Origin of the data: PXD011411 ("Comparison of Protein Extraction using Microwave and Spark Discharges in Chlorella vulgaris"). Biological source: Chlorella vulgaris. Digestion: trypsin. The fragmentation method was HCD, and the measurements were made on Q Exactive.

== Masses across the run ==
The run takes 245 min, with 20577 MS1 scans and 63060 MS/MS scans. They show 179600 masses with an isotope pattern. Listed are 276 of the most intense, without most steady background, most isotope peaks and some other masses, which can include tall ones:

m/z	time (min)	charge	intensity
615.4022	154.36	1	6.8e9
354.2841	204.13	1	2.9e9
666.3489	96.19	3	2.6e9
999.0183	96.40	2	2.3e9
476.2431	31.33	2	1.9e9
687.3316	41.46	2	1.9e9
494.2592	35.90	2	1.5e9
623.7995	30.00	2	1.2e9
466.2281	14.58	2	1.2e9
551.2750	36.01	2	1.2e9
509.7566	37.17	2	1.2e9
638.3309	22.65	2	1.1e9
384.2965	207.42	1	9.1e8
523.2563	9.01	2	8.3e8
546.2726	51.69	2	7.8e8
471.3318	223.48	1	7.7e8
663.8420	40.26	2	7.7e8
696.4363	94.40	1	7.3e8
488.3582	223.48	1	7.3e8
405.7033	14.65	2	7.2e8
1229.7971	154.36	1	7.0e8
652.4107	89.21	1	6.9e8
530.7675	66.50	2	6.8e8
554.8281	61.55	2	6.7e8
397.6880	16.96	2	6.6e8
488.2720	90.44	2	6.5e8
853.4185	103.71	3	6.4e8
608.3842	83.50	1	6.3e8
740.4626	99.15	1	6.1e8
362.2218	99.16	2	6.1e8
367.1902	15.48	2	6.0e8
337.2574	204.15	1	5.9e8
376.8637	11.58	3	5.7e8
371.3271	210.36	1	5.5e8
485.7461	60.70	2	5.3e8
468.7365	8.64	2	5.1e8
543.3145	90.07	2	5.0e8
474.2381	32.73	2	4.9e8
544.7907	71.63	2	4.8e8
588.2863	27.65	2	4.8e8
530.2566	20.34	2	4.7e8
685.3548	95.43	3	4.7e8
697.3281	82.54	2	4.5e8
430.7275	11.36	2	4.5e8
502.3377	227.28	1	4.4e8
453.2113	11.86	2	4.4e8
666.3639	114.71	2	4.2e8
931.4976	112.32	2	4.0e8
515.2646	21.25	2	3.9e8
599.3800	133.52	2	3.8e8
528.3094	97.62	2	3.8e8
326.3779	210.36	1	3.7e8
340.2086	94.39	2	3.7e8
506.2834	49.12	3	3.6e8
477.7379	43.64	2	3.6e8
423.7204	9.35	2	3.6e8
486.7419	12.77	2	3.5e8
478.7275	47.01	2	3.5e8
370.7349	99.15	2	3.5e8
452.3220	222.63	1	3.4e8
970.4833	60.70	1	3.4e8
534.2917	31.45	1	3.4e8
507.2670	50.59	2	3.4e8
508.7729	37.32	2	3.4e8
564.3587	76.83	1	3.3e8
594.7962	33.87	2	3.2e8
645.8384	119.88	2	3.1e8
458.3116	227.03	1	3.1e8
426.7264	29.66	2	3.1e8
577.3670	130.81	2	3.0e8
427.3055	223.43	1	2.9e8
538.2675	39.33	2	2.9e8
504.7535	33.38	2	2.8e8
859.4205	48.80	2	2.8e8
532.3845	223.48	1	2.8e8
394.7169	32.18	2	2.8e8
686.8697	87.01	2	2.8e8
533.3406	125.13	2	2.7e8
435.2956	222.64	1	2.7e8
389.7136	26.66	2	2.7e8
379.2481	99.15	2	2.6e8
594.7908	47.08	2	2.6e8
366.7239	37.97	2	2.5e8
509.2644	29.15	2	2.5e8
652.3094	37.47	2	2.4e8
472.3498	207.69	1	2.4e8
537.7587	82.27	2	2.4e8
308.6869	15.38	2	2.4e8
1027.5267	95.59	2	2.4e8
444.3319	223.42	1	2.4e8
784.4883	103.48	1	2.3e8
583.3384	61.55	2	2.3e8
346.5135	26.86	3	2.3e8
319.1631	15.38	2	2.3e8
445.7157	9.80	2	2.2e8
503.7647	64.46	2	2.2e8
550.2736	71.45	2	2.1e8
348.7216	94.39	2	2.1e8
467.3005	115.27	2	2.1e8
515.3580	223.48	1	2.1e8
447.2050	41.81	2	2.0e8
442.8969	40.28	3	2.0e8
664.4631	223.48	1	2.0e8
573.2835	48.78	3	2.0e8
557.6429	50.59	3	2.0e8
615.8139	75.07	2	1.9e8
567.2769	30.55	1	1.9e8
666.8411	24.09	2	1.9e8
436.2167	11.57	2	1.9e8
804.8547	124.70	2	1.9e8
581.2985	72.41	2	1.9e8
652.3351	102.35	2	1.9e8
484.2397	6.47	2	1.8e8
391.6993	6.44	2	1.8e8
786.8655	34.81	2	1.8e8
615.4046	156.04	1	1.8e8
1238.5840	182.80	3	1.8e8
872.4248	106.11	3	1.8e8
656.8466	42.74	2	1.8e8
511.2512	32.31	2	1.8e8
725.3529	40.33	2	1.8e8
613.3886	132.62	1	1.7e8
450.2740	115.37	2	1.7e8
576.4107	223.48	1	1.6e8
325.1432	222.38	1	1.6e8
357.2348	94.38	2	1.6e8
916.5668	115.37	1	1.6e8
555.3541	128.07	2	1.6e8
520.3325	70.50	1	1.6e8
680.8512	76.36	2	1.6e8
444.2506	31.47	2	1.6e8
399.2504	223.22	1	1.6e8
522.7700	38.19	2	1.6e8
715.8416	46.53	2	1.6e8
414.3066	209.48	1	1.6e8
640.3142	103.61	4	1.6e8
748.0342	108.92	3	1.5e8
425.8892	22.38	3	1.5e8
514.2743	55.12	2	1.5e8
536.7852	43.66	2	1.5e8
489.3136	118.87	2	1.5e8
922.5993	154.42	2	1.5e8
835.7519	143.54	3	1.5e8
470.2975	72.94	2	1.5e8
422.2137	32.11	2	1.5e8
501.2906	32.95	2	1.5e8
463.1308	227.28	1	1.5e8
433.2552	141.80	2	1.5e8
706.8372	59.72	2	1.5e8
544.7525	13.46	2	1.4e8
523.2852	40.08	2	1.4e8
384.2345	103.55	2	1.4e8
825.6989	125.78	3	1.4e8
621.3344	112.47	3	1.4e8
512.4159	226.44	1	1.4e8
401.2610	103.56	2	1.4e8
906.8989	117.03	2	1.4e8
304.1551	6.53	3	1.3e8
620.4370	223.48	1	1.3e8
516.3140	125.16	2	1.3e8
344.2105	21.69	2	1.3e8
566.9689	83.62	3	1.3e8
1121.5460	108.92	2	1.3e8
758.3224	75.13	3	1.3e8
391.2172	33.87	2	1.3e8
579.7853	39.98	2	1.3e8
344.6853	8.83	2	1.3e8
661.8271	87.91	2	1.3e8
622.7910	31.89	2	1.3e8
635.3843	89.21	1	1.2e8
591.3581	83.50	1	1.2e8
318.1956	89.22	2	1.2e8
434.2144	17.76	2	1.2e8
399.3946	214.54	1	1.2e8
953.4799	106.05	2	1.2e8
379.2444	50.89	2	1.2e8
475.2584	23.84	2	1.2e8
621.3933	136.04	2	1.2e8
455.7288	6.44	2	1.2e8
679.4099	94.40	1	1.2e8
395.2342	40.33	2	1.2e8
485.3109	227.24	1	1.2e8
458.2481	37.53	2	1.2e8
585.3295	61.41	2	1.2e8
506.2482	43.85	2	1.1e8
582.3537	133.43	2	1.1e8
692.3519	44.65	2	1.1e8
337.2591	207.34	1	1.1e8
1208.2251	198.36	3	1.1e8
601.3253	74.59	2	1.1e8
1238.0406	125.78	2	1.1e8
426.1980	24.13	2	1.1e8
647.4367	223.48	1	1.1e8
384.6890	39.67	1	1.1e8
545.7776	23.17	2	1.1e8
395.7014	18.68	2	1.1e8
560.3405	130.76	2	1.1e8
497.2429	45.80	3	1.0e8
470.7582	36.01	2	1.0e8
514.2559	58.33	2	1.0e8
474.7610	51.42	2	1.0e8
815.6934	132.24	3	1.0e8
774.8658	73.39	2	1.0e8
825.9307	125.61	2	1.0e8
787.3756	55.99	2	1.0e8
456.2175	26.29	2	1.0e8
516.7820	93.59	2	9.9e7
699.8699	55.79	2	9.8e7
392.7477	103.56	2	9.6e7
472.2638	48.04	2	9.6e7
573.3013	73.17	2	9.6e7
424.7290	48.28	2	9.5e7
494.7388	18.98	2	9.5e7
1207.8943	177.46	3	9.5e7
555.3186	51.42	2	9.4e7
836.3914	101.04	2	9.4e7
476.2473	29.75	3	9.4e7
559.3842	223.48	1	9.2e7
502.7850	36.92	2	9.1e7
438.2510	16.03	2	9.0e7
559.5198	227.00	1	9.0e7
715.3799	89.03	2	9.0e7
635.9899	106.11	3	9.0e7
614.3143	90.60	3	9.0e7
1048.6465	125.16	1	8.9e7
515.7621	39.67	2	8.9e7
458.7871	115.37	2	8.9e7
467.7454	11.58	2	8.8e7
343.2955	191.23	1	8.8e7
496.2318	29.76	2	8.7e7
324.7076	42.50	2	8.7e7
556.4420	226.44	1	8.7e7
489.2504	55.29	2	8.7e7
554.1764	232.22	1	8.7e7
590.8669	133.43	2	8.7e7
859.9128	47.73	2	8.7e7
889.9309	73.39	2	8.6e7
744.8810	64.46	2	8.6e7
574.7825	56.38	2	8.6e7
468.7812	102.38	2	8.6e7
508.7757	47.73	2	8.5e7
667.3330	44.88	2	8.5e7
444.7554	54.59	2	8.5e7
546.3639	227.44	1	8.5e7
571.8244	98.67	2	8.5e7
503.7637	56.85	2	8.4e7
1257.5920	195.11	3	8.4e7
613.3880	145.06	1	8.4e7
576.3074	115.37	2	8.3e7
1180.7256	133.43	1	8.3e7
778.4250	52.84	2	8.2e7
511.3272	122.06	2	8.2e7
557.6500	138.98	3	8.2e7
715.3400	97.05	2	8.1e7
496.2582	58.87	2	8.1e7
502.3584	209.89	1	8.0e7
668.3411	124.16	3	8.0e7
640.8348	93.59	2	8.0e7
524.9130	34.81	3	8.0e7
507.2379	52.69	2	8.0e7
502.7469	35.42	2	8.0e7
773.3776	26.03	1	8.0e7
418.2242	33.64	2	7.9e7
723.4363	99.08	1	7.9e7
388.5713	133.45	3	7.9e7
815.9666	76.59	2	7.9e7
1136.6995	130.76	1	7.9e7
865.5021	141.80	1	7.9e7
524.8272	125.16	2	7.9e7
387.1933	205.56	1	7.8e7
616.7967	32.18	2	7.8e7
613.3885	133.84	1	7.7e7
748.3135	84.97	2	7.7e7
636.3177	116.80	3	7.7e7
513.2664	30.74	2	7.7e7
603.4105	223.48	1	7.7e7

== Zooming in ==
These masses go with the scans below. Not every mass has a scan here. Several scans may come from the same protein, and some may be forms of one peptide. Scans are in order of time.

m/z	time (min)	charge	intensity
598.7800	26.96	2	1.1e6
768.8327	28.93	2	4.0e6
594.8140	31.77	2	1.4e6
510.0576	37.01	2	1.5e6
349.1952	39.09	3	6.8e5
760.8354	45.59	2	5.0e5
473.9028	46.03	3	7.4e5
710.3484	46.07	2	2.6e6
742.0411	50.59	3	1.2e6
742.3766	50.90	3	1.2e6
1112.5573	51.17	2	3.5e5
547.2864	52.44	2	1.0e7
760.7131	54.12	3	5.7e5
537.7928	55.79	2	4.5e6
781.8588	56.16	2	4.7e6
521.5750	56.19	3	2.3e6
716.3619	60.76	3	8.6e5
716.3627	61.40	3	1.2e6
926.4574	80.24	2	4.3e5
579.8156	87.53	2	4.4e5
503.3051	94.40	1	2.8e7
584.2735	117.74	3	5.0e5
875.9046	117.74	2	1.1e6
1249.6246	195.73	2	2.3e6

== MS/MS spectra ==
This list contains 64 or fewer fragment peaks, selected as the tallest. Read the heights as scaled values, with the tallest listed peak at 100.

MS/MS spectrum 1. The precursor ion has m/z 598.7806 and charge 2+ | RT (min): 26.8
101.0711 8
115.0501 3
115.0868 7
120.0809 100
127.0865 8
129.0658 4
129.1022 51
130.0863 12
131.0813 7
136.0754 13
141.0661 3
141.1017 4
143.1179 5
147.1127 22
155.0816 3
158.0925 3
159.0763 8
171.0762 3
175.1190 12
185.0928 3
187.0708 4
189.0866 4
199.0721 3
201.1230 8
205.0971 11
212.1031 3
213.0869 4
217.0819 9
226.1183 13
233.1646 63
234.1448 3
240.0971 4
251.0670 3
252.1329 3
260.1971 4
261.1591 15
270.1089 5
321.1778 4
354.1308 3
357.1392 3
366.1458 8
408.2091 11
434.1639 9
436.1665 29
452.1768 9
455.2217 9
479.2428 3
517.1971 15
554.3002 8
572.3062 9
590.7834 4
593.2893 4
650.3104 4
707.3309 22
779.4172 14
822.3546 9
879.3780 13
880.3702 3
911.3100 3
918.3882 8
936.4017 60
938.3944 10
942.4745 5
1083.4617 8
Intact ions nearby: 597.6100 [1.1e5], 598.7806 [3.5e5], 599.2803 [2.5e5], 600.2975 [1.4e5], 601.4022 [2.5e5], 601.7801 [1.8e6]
Best candidate: LFGGDGGGGASSSK
Probability: 99%
Annotation: 120.0809: imm F | 233.1646: a2+ | 936.4017: y12+ | 129.1022: y1-H2O+ | 707.3309: y9+ | 147.1127: y1+ | 261.1591: b2+ | 879.3780: y11+ | 130.0863: y1-NH3+ | 408.2091: y4+ | 205.0971: internal-FG | 822.3546: y10+ | 159.0763: internal-AS | 918.3882: y12-H2O+ | 101.0711: internal-GA-CO | 1083.4617: y13+ | 131.0813: internal-AS-CO | 650.3104: y8+ | 593.2893: y7+ | 129.0658: internal-GA | 321.1778: y3+ | 115.0501: internal-GG | 234.1448: y2+ | 141.0661: internal-AS-H2O | 479.2428: y5+

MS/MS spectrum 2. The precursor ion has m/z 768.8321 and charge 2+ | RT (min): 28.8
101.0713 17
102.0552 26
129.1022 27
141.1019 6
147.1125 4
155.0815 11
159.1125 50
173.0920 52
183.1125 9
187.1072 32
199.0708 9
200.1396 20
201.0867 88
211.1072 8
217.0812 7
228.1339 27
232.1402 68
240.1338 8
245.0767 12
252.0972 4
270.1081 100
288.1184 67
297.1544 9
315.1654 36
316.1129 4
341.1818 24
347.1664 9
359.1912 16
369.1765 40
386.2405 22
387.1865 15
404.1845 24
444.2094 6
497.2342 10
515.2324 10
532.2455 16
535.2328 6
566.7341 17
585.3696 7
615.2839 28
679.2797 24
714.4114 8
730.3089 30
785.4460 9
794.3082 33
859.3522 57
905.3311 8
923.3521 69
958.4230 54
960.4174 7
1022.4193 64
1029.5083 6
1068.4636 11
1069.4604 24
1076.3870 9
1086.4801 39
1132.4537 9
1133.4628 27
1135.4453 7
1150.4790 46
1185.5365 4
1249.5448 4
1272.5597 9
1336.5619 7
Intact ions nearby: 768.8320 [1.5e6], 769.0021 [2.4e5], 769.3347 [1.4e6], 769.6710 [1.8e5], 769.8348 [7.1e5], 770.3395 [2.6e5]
Best candidate: AESVQVEDM[+15.9949]QGDGR
Probability: 99%
Annotation: 270.1081: b3-H2O+ | 201.0867: b2+ | 923.3521: y8+ | 232.1402: y2+ | 288.1184: b3+ | 1022.4193: y9+ | 859.3522: y8-CH4SO+ | 958.4230: y9-CH4SO+ | 173.0920: a2+ | 159.1125: internal-SV-CO | 1150.4790: y10+ | 369.1765: b4-H2O+ | 1086.4801: y10-CH4SO+ | 315.1654: internal-SVQ | 794.3082: y7+ | 187.1072: internal-SV | 730.3089: y7-CH4SO+ | 615.2839: y6-CH4SO+ | 228.1339: internal-VQ | 102.0552: imm E | 404.1845: y4+ | 679.2797: y6+ | 200.1396: internal-VQ-CO | 101.0713: imm Q | 566.7341: y10-H2O++ | 359.1912: a4+ | 532.2455: y5+ | 387.1865: b4+ | 245.0767: internal-ED | 497.2342: b5-H2O+ | 347.1664: y3+ | 297.1544: internal-SVQ-H2O | 199.0708: internal-ES-H2O | 905.3311: y8-H2O+ | 217.0812: internal-ES | 1249.5448: y11+
Likely also present: KEDATGEDDDEADEAEAKPAAK, 3+, precursor 769.00. Ions: 147.1125: y1+ | 386.2405: y4+ | 444.2094: b4+ | 585.3696: y6+ | 714.4114: y7+ | 785.4460: y8+

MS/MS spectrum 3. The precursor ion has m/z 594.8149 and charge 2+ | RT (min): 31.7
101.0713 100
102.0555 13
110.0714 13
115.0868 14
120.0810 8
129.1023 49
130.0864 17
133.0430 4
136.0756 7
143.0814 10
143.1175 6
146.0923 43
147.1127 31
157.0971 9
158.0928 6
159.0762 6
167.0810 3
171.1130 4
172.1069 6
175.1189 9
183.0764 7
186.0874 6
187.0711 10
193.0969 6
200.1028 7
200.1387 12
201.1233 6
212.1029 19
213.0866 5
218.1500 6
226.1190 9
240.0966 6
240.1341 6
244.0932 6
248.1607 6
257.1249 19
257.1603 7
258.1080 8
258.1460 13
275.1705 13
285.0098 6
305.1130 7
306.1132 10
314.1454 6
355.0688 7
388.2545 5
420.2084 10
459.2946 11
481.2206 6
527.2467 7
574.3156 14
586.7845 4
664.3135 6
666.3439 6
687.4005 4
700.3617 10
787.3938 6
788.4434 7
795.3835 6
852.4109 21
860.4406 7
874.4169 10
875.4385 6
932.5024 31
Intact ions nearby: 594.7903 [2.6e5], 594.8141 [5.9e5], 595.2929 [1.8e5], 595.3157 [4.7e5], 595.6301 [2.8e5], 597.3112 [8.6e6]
Best candidate: [+57.0215]-AQGSTIDAIQK
Probability: 70%
Runners-up: none of these [30%]
Annotation: 101.0713: a1+ | 129.1023: y1-H2O+ | 932.5024: y9+ | 147.1127: y1+ | 257.1249: b2+ | 130.0864: y1-NH3+ | 574.3156: y5+ | 258.1460: y2-NH3+ | 275.1705: y2+ | 459.2946: y4+ | 257.1603: y2-H2O+ | 788.4434: y7+ | 314.1454: b3+ | 240.0966: b2-NH3+ | 388.2545: y3+ | 687.4005: y6+

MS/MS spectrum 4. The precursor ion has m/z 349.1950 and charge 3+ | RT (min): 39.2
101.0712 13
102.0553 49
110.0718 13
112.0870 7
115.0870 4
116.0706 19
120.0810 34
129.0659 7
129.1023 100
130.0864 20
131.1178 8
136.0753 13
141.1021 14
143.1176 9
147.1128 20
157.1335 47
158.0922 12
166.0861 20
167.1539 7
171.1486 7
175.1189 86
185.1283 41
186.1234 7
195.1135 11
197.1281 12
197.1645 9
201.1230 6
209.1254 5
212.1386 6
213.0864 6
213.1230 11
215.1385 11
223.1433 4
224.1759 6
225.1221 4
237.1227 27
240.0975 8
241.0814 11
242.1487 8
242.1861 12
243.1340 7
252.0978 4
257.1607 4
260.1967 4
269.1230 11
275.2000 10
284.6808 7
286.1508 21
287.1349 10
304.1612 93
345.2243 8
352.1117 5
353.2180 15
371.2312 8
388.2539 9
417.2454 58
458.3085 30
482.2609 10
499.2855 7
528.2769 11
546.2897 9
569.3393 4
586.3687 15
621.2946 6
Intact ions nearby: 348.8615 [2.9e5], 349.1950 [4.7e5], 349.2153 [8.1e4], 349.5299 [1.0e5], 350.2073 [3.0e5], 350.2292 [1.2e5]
Best candidate: KIEQELER via the M+1 peak
Probability: 99%
Annotation: 304.1612: y2+ | 175.1189: y1+ | 417.2454: y3+ | 102.0553: imm E | 286.1508: y2-H2O+ | 353.2180: b3-H2O+ | 101.0712: imm Q | 242.1861: b2+ | 158.0922: y1-NH3+ | 528.2769: y4-H2O+ | 482.2609: b4-NH3+ | 287.1349: y2-NH3+ | 546.2897: y4+ | 371.2312: b3+ | 499.2855: b4+ | 112.0870: imm R-NH3 | 224.1759: b2-H2O+ | 209.1254: y3++

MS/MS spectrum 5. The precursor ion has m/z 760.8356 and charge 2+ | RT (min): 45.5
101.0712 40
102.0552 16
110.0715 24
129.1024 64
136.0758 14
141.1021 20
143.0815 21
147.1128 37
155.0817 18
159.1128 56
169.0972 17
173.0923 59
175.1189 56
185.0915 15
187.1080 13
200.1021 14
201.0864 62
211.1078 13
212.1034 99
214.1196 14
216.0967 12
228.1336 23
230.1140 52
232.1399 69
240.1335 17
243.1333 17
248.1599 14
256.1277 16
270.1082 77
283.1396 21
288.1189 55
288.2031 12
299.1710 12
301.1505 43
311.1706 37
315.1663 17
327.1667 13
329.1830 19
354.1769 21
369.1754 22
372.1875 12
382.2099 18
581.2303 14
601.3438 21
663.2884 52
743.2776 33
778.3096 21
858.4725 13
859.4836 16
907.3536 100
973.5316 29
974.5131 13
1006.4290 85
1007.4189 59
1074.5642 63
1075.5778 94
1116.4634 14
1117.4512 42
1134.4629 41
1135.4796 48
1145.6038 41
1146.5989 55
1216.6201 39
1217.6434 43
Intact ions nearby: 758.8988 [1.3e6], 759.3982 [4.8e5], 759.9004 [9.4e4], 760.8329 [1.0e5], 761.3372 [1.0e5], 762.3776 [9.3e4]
Compared with scan 2, this peptide measures about 15.99 Da lighter. Shared peaks include that scan's b2+, b3+ and y2+. Shifted by that mass: that scan's y6+ to 663.2884, y7+ to 778.3096, y8+ to 907.3536, y9+ to 1006.4290.
Best candidate: AESVQVEDMQGDGR
Probability: 99%
Annotation: 907.3536: y8+ | 1006.4290: y9+ | 270.1082: b3-H2O+ | 232.1399: y2+ | 201.0864: b2+ | 173.0923: a2+ | 175.1189: y1+ | 288.1189: b3+ | 663.2884: y6+ | 1117.4512: y10-NH3+ | 101.0712: imm Q | 369.1754: b4-H2O+ | 778.3096: y7+ | 315.1663: internal-SVQ | 102.0552: imm E | 1116.4634: y10-H2O+

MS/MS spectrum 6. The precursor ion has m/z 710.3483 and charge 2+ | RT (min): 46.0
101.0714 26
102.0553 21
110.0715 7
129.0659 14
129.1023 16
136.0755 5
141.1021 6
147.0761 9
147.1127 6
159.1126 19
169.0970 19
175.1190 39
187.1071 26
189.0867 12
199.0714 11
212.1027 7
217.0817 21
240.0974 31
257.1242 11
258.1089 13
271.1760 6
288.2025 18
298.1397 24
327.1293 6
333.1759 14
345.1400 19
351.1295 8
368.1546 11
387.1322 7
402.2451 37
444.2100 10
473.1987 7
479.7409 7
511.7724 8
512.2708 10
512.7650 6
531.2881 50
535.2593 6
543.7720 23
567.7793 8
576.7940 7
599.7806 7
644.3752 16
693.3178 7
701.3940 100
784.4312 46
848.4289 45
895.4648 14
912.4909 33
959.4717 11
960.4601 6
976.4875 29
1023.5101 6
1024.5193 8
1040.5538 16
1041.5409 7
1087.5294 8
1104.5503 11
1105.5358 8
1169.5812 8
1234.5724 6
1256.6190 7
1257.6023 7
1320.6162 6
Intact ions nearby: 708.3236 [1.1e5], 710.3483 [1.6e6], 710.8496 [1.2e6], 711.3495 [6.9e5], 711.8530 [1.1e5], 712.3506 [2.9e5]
Best candidate: VSEQQM[+15.9949]GLENLR
Probability: 99%
Annotation: 701.3940: y6+ | 531.2881: y4+ | 784.4312: y7-CH4SO+ | 848.4289: y7+ | 175.1190: y1+ | 402.2451: y3+ | 912.4909: y8-CH4SO+ | 240.0974: internal-EQ-H2O | 976.4875: y8+ | 187.1071: b2+ | 101.0714: imm Q | 298.1397: b3-H2O+ | 543.7720: y9-H2O++ | 102.0553: imm E | 217.0817: internal-SE | 159.1126: a2+ | 345.1400: internal-SEQ | 169.0970: b2-H2O+ | 288.2025: y2+ | 1040.5538: y9-CH4SO+ | 644.3752: y5+ | 258.1089: internal-EQ | 189.0867: internal-SE-CO | 199.0714: internal-SE-H2O | 257.1242: internal-QQ | 1104.5503: y9+ | 444.2100: b4+ | 1087.5294: y9-NH3+ | 473.1987: internal-SEQQ | 1256.6190: y11-CH4SO+ | 479.7409: y8-H2O++ | 327.1293: internal-SEQ-H2O | 1320.6162: y11+ | 271.1760: y2-NH3+

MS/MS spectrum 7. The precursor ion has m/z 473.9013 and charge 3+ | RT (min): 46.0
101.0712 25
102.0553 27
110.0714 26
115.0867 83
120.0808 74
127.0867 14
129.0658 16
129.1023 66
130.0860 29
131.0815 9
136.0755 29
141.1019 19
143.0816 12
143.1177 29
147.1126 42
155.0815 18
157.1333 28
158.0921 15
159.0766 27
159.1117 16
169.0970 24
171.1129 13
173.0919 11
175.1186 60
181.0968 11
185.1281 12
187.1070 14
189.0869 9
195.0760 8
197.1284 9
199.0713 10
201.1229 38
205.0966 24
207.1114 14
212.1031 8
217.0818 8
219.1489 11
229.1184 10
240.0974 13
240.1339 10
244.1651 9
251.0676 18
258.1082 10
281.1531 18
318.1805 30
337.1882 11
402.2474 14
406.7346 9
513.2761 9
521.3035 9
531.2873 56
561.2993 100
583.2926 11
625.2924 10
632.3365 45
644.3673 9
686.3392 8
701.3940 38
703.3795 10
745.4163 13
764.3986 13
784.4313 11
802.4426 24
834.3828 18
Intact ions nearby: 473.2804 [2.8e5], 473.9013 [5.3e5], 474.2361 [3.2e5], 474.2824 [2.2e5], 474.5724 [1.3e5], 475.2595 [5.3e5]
Same neutral mass as scan 6, at another charge and at about the same time. The peaks in common include that scan's b2+, y1+, y3+, y4+, y5+ and y6+.
Best candidate: VSEQQM[+15.9949]GLENLR
Probability: 99%
Annotation: 175.1186: y1+ | 531.2873: y4+ | 701.3940: y6+ | 102.0553: imm E | 101.0712: imm Q | 169.0970: b2-H2O+ | 159.1117: a2+ | 158.0921: y1-NH3+ | 402.2474: y3+ | 187.1070: b2+ | 784.4313: y7-CH4SO+ | 513.2761: y4-H2O+ | 644.3673: y5+

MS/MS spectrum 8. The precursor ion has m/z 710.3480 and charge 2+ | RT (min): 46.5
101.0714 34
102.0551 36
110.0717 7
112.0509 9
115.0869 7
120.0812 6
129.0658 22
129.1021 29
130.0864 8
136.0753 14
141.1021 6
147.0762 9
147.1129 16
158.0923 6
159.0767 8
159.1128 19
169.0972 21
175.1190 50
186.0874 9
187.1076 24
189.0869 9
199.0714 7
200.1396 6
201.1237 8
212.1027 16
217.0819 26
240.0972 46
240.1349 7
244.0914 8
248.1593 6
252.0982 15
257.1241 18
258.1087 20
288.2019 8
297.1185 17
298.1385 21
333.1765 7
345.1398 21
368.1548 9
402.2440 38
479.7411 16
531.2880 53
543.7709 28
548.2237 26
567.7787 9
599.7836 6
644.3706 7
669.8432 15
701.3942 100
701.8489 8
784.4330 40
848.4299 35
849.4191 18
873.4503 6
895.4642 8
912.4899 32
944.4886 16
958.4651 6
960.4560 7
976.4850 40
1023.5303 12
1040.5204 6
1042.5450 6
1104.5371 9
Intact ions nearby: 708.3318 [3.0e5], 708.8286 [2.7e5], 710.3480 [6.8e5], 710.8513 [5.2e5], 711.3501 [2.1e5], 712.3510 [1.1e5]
Same precursor as scan 6. Shared peaks include scan 6's y2+, y3+, y4+, y5+, y6+, y7+, y8+ and y9+.
Best candidate: VSEQQM[+15.9949]GLENLR
Probability: 99%
Annotation: 701.3942: y6+ | 531.2880: y4+ | 175.1190: y1+ | 240.0972: internal-EQ-H2O | 976.4850: y8+ | 784.4330: y7-CH4SO+ | 402.2440: y3+ | 102.0551: imm E | 848.4299: y7+ | 101.0714: imm Q | 912.4899: y8-CH4SO+ | 543.7709: y9-H2O++ | 217.0819: internal-SE | 187.1076: b2+ | 298.1385: b3-H2O+ | 345.1398: internal-SEQ | 169.0972: b2-H2O+ | 258.1087: internal-EQ | 159.1128: a2+ | 257.1241: internal-QQ | 479.7411: y8-H2O++ | 189.0869: internal-SE-CO | 1104.5371: y9+ | 244.0914: internal-EN | 288.2019: y2+ | 199.0714: internal-SE-H2O | 644.3706: y5+ | 158.0923: y1-NH3+ | 958.4651: y8-H2O+

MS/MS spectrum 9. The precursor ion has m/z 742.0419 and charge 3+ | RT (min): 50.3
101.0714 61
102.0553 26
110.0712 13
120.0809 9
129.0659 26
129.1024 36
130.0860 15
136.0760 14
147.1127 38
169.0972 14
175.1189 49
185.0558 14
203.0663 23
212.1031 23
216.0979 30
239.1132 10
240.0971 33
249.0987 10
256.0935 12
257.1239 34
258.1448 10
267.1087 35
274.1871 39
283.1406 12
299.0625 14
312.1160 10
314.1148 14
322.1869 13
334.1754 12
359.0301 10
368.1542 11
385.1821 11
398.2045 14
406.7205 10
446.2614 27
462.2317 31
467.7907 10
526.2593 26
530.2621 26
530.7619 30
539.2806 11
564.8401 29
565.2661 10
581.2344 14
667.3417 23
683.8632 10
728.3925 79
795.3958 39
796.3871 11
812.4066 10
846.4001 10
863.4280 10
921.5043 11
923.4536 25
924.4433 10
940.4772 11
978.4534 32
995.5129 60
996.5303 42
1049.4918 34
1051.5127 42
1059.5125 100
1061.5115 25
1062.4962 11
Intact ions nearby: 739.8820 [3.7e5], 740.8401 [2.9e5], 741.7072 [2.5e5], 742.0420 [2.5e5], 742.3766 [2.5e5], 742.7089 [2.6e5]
Best candidate: IPAEQQQQQLPSM[+15.9949]PNAPTTK via the M+1 peak
Probability: 90%
Annotation: 1059.5125: y10+ | 728.3925: y7+ | 101.0714: imm Q | 995.5129: y10-CH4SO+ | 1051.5127: b9+ | 795.3958: b7+ | 147.1127: y1+ | 129.1024: y1-H2O+ | 530.7619: y10++ 13C | 446.2614: y4+ | 102.0553: imm E | 530.2621: y10++ | 923.4536: b8+ | 667.3417: b6+ | 130.0860: y1-NH3+ | 283.1406: internal-PNA | 539.2806: b5+ | 385.1821: internal-QQQ

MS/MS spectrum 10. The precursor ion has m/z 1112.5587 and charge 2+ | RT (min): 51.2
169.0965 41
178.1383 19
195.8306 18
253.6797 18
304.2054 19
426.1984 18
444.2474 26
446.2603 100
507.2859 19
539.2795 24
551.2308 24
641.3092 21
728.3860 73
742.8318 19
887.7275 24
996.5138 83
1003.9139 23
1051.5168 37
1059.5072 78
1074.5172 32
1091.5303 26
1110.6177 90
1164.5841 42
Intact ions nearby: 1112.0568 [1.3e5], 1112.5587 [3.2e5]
Best candidate: IPAEQQQQQLPSM[+15.9949]PNAPTTK via the M+1 peak
Probability: 90%
Annotation: 446.2603: y4+ | 1059.5072: y10+ | 728.3860: y7+ | 1164.5841: b10+ | 169.0965: internal-PA | 1051.5168: b9+ | 539.2795: b5+ | 426.1984: internal-PAEQ

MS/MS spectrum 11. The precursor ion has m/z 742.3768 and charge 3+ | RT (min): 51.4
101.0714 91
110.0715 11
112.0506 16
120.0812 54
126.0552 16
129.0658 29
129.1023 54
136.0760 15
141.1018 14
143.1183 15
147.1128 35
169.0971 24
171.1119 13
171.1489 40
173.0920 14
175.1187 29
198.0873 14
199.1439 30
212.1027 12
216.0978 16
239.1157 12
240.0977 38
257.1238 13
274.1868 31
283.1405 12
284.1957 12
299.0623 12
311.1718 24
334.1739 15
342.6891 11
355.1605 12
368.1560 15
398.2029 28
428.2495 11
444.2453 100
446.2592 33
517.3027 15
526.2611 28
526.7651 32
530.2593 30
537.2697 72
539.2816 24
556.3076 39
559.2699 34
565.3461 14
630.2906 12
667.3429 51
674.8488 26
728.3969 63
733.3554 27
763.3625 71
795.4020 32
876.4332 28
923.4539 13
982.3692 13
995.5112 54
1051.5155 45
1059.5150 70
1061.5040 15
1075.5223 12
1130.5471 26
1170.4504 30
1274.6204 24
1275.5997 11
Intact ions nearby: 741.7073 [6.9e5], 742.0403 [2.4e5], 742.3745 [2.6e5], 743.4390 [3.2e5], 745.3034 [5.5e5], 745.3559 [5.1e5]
Best candidate: IPAEQQQQQLPSM[+15.9949]PNAPTTK via the M+2 peak
Probability: 98%
Annotation: 101.0714: imm Q | 1059.5150: y10+ | 728.3969: y7+ | 129.1023: y1-H2O+ | 995.5112: y10-CH4SO+ | 667.3429: b6+ | 1051.5155: b9+ | 147.1128: y1+ | 446.2592: y4+ | 795.4020: b7+ | 530.2593: y10++ | 539.2816: b5+ | 517.3027: y5+ | 923.4539: b8+ | 283.1405: internal-PNA | 428.2495: y4-H2O+

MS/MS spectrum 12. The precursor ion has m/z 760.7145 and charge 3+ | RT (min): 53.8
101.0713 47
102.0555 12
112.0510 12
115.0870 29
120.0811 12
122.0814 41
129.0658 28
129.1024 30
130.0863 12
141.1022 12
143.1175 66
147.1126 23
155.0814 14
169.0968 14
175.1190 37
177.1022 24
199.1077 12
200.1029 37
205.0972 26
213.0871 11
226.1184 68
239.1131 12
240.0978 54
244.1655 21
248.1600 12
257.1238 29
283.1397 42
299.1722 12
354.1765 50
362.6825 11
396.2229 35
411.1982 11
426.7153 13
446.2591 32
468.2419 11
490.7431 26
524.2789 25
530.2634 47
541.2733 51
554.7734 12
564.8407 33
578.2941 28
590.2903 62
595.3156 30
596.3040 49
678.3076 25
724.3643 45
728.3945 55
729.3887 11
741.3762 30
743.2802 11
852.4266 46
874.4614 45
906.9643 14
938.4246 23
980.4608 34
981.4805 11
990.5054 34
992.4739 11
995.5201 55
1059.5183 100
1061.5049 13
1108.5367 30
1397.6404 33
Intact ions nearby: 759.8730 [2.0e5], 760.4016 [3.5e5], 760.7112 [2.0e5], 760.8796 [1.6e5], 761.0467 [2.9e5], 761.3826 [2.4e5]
Best candidate: [+57.0215]-IPAEQQQQQLPSM[+15.9949]PNAPTTK
Probability: 55%
Runners-up: IPAE[+57.0215]QQQQQLPSM[+15.9949]PNAPTTK [10%]; none of these [35%]
Same sequence; the site is what is uncertain.
Annotation, taking the likeliest candidate: 1059.5183: y10+ | 143.1175: a1+ | 728.3945: y7+ | 995.5201: y10-CH4SO+ | 596.3040: b5+ | 101.0713: imm Q | 530.2634: y10++ | 852.4266: b7+ | 724.3643: b6+ | 283.1397: internal-PNA | 980.4608: b8+ | 446.2591: y4+ | 1108.5367: b9+ | 129.1024: y1-H2O+ | 578.2941: b5-H2O+ | 147.1126: y1+ | 906.9643: y16++ | 130.0863: y1-NH3+ | 248.1600: y2+ | 102.0555: imm E | 468.2419: b4+

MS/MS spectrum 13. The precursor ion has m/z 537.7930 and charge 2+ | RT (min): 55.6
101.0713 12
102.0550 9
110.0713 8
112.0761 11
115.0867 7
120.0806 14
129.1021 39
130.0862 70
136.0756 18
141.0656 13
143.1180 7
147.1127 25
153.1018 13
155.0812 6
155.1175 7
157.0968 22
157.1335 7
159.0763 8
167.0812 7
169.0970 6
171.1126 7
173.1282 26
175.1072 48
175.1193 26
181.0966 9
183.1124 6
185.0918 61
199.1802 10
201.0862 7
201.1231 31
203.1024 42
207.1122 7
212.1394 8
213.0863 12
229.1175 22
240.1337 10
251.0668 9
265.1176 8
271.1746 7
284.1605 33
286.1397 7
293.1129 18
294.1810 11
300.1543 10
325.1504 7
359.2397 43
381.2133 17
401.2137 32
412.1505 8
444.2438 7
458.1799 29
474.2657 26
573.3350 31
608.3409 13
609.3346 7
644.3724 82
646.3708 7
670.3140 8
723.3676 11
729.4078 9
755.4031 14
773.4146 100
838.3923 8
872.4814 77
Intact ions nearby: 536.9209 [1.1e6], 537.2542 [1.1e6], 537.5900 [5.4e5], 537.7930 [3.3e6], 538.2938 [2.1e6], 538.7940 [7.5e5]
Best candidate: TTVEAVDALR
Probability: 99%
Annotation: 773.4146: y7+ | 644.3724: y6+ | 872.4814: y8+ | 185.0918: b2-H2O+ | 175.1072: a2+ | 359.2397: y3+ | 203.1024: b2+ | 284.1605: b3-H2O+ | 201.1231: internal-TV | 573.3350: y5+ | 474.2657: y4+ | 173.1282: internal-TV-CO | 175.1193: y1+ | 229.1175: internal-VE | 755.4031: y7-H2O+ | 300.1543: internal-VEA | 102.0550: imm E | 271.1746: y2-NH3+ | 171.1126: internal-AV | 286.1397: internal-AVD | 143.1180: internal-AV-CO | 201.0862: internal-EA | 183.1124: internal-TV-H2O

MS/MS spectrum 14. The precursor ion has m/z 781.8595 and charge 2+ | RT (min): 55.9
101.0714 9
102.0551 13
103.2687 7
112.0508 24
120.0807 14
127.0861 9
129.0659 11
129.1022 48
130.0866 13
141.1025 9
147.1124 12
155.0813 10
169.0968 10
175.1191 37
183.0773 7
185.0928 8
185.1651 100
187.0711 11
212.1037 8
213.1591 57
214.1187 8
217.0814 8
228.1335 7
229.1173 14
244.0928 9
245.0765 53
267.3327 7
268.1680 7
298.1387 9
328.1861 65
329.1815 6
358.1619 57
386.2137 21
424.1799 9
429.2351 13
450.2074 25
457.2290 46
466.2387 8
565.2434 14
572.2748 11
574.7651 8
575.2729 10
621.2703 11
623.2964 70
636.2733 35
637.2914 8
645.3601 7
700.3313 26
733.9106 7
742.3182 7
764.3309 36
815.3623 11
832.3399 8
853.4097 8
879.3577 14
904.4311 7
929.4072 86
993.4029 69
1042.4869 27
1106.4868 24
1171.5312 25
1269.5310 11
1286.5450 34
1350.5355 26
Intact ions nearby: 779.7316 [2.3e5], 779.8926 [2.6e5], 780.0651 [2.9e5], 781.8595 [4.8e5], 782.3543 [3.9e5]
Best candidate: VLDEINDQADQM[+15.9949]R
Probability: 99%
Annotation: 185.1651: a2+ | 929.4072: y8-CH4SO+ | 993.4029: y8+ | 328.1861: b3+ | 358.1619: internal-LDE | 213.1591: b2+ | 457.2290: b4+ | 175.1191: y1+ | 764.3309: y6+ | 636.2733: y5+ | 1042.4869: y9-CH4SO+ | 700.3313: y6-CH4SO+ | 1350.5355: y11+ | 450.2074: y3+ | 1171.5312: y10-CH4SO+ | 1106.4868: y9+ | 386.2137: y3-CH4SO+ | 565.2434: y4+ | 879.3577: y7+ | 102.0551: imm E | 429.2351: a4+ | 815.3623: y7-CH4SO+ | 572.2748: y5-CH4SO+ | 101.0714: imm Q

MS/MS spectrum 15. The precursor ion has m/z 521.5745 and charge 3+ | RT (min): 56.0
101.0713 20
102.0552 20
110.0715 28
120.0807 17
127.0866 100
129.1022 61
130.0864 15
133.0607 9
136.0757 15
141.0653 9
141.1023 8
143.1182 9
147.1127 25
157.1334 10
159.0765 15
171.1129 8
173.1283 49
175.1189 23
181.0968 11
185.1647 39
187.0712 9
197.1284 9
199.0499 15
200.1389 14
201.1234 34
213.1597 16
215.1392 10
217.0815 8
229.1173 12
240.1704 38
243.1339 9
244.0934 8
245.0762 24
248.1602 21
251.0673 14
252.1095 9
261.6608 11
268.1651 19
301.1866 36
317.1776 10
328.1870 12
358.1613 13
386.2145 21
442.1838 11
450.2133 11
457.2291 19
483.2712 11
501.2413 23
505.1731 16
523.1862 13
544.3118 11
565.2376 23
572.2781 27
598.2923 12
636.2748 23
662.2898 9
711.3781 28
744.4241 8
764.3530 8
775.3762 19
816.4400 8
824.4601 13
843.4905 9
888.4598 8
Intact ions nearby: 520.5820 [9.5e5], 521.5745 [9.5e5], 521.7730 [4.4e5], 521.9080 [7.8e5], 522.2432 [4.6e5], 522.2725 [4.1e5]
Same neutral mass as scan 14, at another charge and at about the same time. Recurring here: that scan's b2+, b3+, b4+, y1+, y3+, y4+ and y5+.
Best candidate: VLDEINDQADQM[+15.9949]R
Probability: 90%
Annotation: 185.1647: a2+ | 572.2781: y5-CH4SO+ | 175.1189: y1+ | 565.2376: y4+ | 501.2413: y4-CH4SO+ | 636.2748: y5+ | 386.2145: y3-CH4SO+ | 101.0713: imm Q | 102.0552: imm E | 457.2291: b4+ | 213.1597: b2+ | 328.1870: b3+ | 450.2133: y3+

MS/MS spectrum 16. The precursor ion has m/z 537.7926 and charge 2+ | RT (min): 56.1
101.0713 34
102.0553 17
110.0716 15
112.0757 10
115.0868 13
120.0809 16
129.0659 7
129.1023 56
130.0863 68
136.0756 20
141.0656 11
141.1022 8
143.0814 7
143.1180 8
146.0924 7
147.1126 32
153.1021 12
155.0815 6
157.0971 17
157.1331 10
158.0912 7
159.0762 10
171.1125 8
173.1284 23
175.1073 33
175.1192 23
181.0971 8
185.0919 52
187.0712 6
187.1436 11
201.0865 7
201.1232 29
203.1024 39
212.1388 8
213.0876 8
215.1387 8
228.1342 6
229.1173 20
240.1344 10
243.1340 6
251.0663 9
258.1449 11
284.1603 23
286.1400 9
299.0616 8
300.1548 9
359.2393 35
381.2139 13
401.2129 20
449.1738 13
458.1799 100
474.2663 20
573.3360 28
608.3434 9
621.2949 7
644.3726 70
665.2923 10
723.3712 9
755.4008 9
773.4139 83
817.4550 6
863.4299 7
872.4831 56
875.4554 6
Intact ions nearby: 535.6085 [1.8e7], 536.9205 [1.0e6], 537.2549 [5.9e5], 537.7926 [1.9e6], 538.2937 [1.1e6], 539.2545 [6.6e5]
Same precursor as scan 13. The peaks in common include scan 13's b2+, y1+, y3+, y4+, y5+, y6+, y7+ and y8+.
Best candidate: TTVEAVDALR
Probability: 99%
Annotation: 773.4139: y7+ | 644.3726: y6+ | 872.4831: y8+ | 185.0919: b2-H2O+ | 203.1024: b2+ | 359.2393: y3+ | 175.1073: a2+ | 573.3360: y5+ | 284.1603: b3-H2O+ | 175.1192: y1+ | 474.2663: y4+ | 102.0553: imm E | 755.4008: y7-H2O+ | 286.1400: internal-AVD | 300.1548: internal-VEA | 158.0912: y1-NH3+

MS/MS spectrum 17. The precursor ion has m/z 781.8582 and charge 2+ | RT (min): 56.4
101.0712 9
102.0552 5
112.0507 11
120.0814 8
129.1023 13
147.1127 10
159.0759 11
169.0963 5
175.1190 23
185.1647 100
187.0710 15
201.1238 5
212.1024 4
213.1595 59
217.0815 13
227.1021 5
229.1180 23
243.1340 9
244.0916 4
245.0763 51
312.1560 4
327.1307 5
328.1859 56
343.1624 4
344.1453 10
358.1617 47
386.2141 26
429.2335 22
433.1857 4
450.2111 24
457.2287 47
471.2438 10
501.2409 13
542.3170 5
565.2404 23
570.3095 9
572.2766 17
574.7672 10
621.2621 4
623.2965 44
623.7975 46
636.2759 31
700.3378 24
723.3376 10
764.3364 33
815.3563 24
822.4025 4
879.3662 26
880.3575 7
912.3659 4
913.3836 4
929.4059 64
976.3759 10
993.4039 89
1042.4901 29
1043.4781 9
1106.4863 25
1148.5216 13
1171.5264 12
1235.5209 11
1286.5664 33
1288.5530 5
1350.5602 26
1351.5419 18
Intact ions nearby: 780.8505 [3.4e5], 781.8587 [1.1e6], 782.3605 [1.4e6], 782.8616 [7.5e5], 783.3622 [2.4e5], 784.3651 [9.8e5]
The same neutral mass as scan 15, at another charge and at about the same time. Shared peaks include scan 15's b2+, b3+, b4+, y1+, y3+, y4+ and y5+.
Best candidate: VLDEINDQADQM[+15.9949]R
Probability: 99%
Annotation: 185.1647: a2+ | 993.4039: y8+ | 929.4059: y8-CH4SO+ | 213.1595: b2+ | 328.1859: b3+ | 245.0763: internal-DE | 358.1617: internal-LDE | 457.2287: b4+ | 764.3364: y6+ | 1286.5664: y11-CH4SO+ | 636.2759: y5+ | 1042.4901: y9-CH4SO+ | 879.3662: y7+ | 1350.5602: y11+ | 386.2141: y3-CH4SO+ | 1106.4863: y9+ | 450.2111: y3+ | 700.3378: y6-CH4SO+ | 565.2404: y4+ | 175.1190: y1+ | 229.1180: internal-LD | 429.2335: a4+ | 572.2766: y5-CH4SO+ | 187.0710: internal-AD | 217.0815: internal-DE-CO | 501.2409: y4-CH4SO+ | 1171.5264: y10-CH4SO+ | 1235.5209: y10+ | 159.0759: internal-AD-CO | 976.3759: y8-NH3+ | 471.2438: internal-LDEI | 570.3095: b5+ | 243.1340: internal-EI | 101.0712: imm Q | 201.1238: internal-LD-CO | 102.0552: imm E | 542.3170: a5+ | 343.1624: internal-IND | 433.1857: y3-NH3+ | 244.0916: internal-DQ

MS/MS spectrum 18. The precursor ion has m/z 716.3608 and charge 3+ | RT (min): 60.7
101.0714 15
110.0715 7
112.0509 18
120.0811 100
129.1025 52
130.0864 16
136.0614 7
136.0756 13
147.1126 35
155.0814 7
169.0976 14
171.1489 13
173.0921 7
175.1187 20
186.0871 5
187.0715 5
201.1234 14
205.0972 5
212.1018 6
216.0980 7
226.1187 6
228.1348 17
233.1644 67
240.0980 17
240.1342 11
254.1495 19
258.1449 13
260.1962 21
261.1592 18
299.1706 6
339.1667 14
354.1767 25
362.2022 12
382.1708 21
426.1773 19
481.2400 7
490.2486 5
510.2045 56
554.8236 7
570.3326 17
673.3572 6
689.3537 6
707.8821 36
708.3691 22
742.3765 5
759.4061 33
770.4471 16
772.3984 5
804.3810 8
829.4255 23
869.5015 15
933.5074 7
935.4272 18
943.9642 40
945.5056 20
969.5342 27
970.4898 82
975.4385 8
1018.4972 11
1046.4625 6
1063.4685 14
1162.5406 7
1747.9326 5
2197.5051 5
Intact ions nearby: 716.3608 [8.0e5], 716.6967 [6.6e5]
Best candidate: LFGGDGGGGASSSKPLPSNVSQK
Probability: 90%
Annotation: 120.0811: imm F | 233.1644: a2+ | 129.1025: y1-H2O+ | 943.9642: y21++ | 147.1126: y1+ | 759.4061: y7+ | 969.5342: y9+ | 829.4255: y18++ | 261.1592: b2+ | 130.0864: y1-NH3+ | 101.0714: imm Q | 258.1449: y2-NH3+ | 362.2022: y3+ | 173.0921: y3-NH3++ | 216.0980: internal-GAS | 772.3984: y16++ | 186.0871: internal-GGA | 742.3765: y7-NH3+

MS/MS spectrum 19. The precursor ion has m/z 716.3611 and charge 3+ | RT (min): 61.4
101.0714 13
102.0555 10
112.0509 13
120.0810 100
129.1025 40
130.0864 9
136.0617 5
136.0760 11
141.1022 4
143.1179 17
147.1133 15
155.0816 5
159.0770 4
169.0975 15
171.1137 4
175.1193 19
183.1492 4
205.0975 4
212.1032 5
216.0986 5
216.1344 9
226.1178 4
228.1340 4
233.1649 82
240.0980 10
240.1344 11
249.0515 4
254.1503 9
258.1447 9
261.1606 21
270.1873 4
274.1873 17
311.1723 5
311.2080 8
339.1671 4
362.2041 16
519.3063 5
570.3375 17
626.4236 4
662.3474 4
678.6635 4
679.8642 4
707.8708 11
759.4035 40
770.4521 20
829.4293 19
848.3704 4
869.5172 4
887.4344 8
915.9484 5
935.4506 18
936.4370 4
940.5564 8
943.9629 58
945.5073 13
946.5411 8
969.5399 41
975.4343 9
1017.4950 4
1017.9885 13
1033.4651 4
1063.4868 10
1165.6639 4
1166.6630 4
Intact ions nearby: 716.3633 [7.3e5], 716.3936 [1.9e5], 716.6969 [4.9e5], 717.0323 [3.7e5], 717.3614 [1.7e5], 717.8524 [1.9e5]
The same precursor as scan 18. Shared peaks include scan 18's b2+, y1+, y3+, y7+, y9+, y18++ and y21++.
Best candidate: LFGGDGGGGASSSKPLPSNVSQK
Probability: 90%
Annotation: 120.0810: imm F | 233.1649: a2+ | 943.9629: y21++ | 969.5399: y9+ | 759.4035: y7+ | 129.1025: y1-H2O+ | 261.1606: b2+ | 829.4293: y18++ | 935.4506: y21-NH3++ | 362.2041: y3+ | 147.1133: y1+ | 101.0714: imm Q | 130.0864: y1-NH3+ | 216.1344: internal-SK | 258.1447: y2-NH3+ | 216.0986: internal-SQ | 1166.6630: y11-H2O+ | 205.0975: internal-FG | 1017.4950: y22++ | 662.3474: y6+ | 159.0770: internal-AS | 679.8642: y13++

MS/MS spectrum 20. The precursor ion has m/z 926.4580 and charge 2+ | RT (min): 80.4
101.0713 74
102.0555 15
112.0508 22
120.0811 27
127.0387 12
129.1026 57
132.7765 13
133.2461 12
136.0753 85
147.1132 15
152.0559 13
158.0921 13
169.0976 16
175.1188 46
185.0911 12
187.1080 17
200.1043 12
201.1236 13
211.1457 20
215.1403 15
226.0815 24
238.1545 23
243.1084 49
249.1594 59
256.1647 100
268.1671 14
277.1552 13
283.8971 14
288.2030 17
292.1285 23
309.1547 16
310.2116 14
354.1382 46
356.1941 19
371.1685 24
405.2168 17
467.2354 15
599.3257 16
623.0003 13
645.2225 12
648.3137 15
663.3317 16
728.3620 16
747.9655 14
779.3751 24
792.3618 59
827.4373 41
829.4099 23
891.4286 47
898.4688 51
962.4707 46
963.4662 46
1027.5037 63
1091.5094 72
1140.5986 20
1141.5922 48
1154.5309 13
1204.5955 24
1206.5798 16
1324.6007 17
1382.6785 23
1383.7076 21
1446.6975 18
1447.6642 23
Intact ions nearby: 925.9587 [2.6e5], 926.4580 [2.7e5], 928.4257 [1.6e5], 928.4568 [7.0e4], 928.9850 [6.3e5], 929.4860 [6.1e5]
Best candidate: LYQNQLEAVENNM[+15.9949]LR via the M+1 peak
Probability: 99%
Annotation: 136.0753: imm Y | 101.0713: imm Q | 1091.5094: y9+ | 792.3618: y6+ | 249.1594: a2+ | 898.4688: y8-CH4SO+ | 1141.5922: y10-CH4SO+ 13C | 891.4286: y7+ | 963.4662: y8+ 13C | 962.4707: y8+ | 175.1188: y1+ | 827.4373: y7-CH4SO+ | 371.1685: internal-QNQ | 1204.5955: y10+ | 779.3751: y13-NH3++ | 1140.5986: y10-CH4SO+ | 356.1941: internal-NQL | 1446.6975: y12+ | 405.2168: b3+ | 288.2030: y2+ | 728.3620: y6-CH4SO+ | 599.3257: y5-CH4SO+ | 663.3317: y5+ | 102.0555: imm E | 158.0921: y1-NH3+ | 277.1552: b2+

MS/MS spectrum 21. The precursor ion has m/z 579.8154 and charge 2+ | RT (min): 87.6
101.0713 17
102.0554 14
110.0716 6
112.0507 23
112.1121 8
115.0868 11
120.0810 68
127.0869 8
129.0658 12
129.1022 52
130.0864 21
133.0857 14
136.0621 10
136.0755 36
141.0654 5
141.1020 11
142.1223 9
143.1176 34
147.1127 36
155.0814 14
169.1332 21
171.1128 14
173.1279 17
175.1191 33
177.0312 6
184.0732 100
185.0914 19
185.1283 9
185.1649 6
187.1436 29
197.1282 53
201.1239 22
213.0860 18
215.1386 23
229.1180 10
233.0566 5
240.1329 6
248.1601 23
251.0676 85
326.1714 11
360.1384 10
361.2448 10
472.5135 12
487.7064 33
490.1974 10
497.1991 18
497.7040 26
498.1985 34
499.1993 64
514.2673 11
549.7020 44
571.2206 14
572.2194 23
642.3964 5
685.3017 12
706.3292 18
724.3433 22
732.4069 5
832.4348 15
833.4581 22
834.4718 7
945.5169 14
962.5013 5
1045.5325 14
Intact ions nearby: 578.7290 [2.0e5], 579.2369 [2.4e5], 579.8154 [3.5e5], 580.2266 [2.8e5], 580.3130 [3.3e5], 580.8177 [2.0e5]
Best candidate: [+26.0157]-LGETEELLTK
Probability: 70%
Runners-up: none of these [30%]
Annotation: 197.1282: b2+ | 129.1022: y1-H2O+ | 147.1127: y1+ | 248.1601: y2+ | 833.4581: y7+ | 130.0864: y1-NH3+ | 169.1332: a2+ | 102.0554: imm E | 685.3017: b6+ | 326.1714: b3+ | 361.2448: y3+ | 112.1121: a1+ | 962.5013: y8+ | 732.4069: y6+

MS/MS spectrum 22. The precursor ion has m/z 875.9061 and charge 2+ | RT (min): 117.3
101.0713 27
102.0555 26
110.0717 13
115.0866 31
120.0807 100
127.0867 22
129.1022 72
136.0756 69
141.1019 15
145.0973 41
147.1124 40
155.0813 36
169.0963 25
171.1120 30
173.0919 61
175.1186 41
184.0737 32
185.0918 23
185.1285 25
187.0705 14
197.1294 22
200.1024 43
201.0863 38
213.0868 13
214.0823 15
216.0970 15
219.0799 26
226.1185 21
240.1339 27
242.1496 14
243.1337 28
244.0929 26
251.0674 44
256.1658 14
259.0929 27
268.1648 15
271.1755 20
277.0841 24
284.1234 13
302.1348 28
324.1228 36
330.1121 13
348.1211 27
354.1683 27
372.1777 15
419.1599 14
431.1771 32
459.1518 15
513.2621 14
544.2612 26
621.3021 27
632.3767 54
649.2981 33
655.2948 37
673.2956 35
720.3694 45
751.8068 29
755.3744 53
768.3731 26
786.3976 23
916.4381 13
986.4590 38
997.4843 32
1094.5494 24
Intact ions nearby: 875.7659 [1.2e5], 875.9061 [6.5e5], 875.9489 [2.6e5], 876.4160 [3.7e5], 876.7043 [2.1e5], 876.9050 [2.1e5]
Best candidate: TAEELELEALQAEM[+15.9949]AS
Probability: 99%
Annotation: 173.0919: b2+ | 145.0973: a2+ | 986.4590: b9+ | 655.2948: b6-H2O+ | 155.0813: b2-H2O+ | 324.1228: y3+ | 431.1771: b4+ | 302.1348: b3+ | 101.0713: imm Q | 348.1211: internal-AEM[+15.9949] | 354.1683: internal-EEL-H2O | 102.0555: imm E | 768.3731: b7-H2O+ | 544.2612: b5+ | 372.1777: internal-EEL | 419.1599: internal-AEM[+15.9949]A | 284.1234: b3-H2O+ | 330.1121: internal-AEM[+15.9949]-H2O

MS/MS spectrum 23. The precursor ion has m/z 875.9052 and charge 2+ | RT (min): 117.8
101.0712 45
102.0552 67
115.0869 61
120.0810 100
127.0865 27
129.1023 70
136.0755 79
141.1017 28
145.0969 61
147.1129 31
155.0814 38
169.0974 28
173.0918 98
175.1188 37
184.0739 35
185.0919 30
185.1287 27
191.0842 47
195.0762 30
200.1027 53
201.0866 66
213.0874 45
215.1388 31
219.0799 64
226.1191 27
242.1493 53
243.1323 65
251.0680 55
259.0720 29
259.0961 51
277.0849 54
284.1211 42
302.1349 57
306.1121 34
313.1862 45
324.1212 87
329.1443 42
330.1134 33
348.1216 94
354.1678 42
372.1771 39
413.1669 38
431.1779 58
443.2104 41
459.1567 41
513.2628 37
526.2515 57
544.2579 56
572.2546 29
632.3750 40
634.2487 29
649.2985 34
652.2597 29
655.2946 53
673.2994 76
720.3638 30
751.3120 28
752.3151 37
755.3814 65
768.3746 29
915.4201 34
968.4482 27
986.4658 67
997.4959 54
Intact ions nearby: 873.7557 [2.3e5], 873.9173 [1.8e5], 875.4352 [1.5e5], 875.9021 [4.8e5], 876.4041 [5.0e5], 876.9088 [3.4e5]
Same precursor as scan 22. Recurring here: that scan's b2+, b3+, b4+, b5+, b9+ and y3+.
Best candidate: TAEELELEALQAEM[+15.9949]AS
Probability: 99%
Annotation: 173.0918: b2+ | 348.1216: internal-AEM[+15.9949] | 324.1212: y3+ | 673.2994: b6+ | 986.4658: b9+ | 102.0552: imm E | 145.0969: a2+ | 431.1779: b4+ | 302.1349: b3+ | 526.2515: b5-H2O+ | 544.2579: b5+ | 655.2946: b6-H2O+ | 101.0712: imm Q | 313.1862: internal-ALQ | 329.1443: internal-QAE | 284.1211: b3-H2O+ | 354.1678: internal-EEL-H2O | 443.2104: internal-AEEL | 372.1771: internal-EEL | 413.1669: b4-H2O+ | 155.0814: b2-H2O+ | 306.1121: y3-H2O+ | 915.4201: b8+ | 330.1134: internal-AEM[+15.9949]-H2O | 652.2597: y6+ | 768.3746: b7-H2O+ | 634.2487: y6-H2O+ | 968.4482: b9-H2O+

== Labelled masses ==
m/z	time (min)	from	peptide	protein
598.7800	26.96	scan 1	LFGGDGGGGASSSK	Uncharacterized protein (A0A9D4TY67)
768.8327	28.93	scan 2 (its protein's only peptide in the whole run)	AESVQVEDM[+15.9949]QGDGR	Uncharacterized protein (A0A9D4TXF8) (rests on one peptide)
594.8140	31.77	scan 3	[+57.0215]-AQGSTIDAIQK (uncertain)	Uncharacterized protein (A0A9D4TY67), if the peptide is right
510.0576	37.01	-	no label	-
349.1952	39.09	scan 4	KIEQELER via the M+1 peak	Uncharacterized protein (A0A9D4TY67)
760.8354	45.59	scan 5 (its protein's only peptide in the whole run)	AESVQVEDMQGDGR	Uncharacterized protein (A0A9D4TXF8) (rests on one peptide)
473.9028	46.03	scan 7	VSEQQM[+15.9949]GLENLR	Uncharacterized protein (A0A9D4TY67)
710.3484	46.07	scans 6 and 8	VSEQQM[+15.9949]GLENLR	Uncharacterized protein (A0A9D4TY67)
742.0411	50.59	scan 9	IPAEQQQQQLPSM[+15.9949]PNAPTTK via the M+1 peak	Uncharacterized protein (A0A9D4TY67)
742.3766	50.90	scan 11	IPAEQQQQQLPSM[+15.9949]PNAPTTK via the M+2 peak	Uncharacterized protein (A0A9D4TY67)
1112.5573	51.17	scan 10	IPAEQQQQQLPSM[+15.9949]PNAPTTK via the M+1 peak	Uncharacterized protein (A0A9D4TY67)
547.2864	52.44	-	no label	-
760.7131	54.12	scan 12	[+57.0215]-IPAEQQQQQLPSM[+15.9949]PNAPTTK (uncertain)	Uncharacterized protein (A0A9D4TY67), if the peptide is right
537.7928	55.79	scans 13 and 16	TTVEAVDALR	Uncharacterized protein (A0A9D4TY67)
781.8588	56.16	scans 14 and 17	VLDEINDQADQM[+15.9949]R	Uncharacterized protein (A0A9D4TY67)
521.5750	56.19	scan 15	VLDEINDQADQM[+15.9949]R	Uncharacterized protein (A0A9D4TY67)
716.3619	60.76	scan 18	LFGGDGGGGASSSKPLPSNVSQK	Uncharacterized protein (A0A9D4TY67)
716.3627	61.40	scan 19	LFGGDGGGGASSSKPLPSNVSQK	Uncharacterized protein (A0A9D4TY67)
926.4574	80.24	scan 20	LYQNQLEAVENNM[+15.9949]LR via the M+1 peak	Uncharacterized protein (A0A9D4TY67)
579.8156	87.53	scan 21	[+26.0157]-LGETEELLTK (uncertain)	Uncharacterized protein (A0A9D4TY67), if the peptide is right
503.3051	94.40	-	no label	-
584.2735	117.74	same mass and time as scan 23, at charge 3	TAEELELEALQAEM[+15.9949]AS	Uncharacterized protein (A0A9D4TY67)
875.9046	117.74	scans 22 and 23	TAEELELEALQAEM[+15.9949]AS	Uncharacterized protein (A0A9D4TY67)
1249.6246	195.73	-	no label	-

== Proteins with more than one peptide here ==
- Scans 1, 4, 6, 7, 8, 9, 10, 11, 13, 14, 15, 16, 17, 18, 19, 20, 22 and 23: 9 peptides of Uncharacterized protein (D9Q98_006174, A0A9D4TY67). These scans cover residues 59-81, 110-117, 139-175, 196-208, 257-276 and 285-300 of its 300 residues. Scans 3, 12 and 21 may belong here too.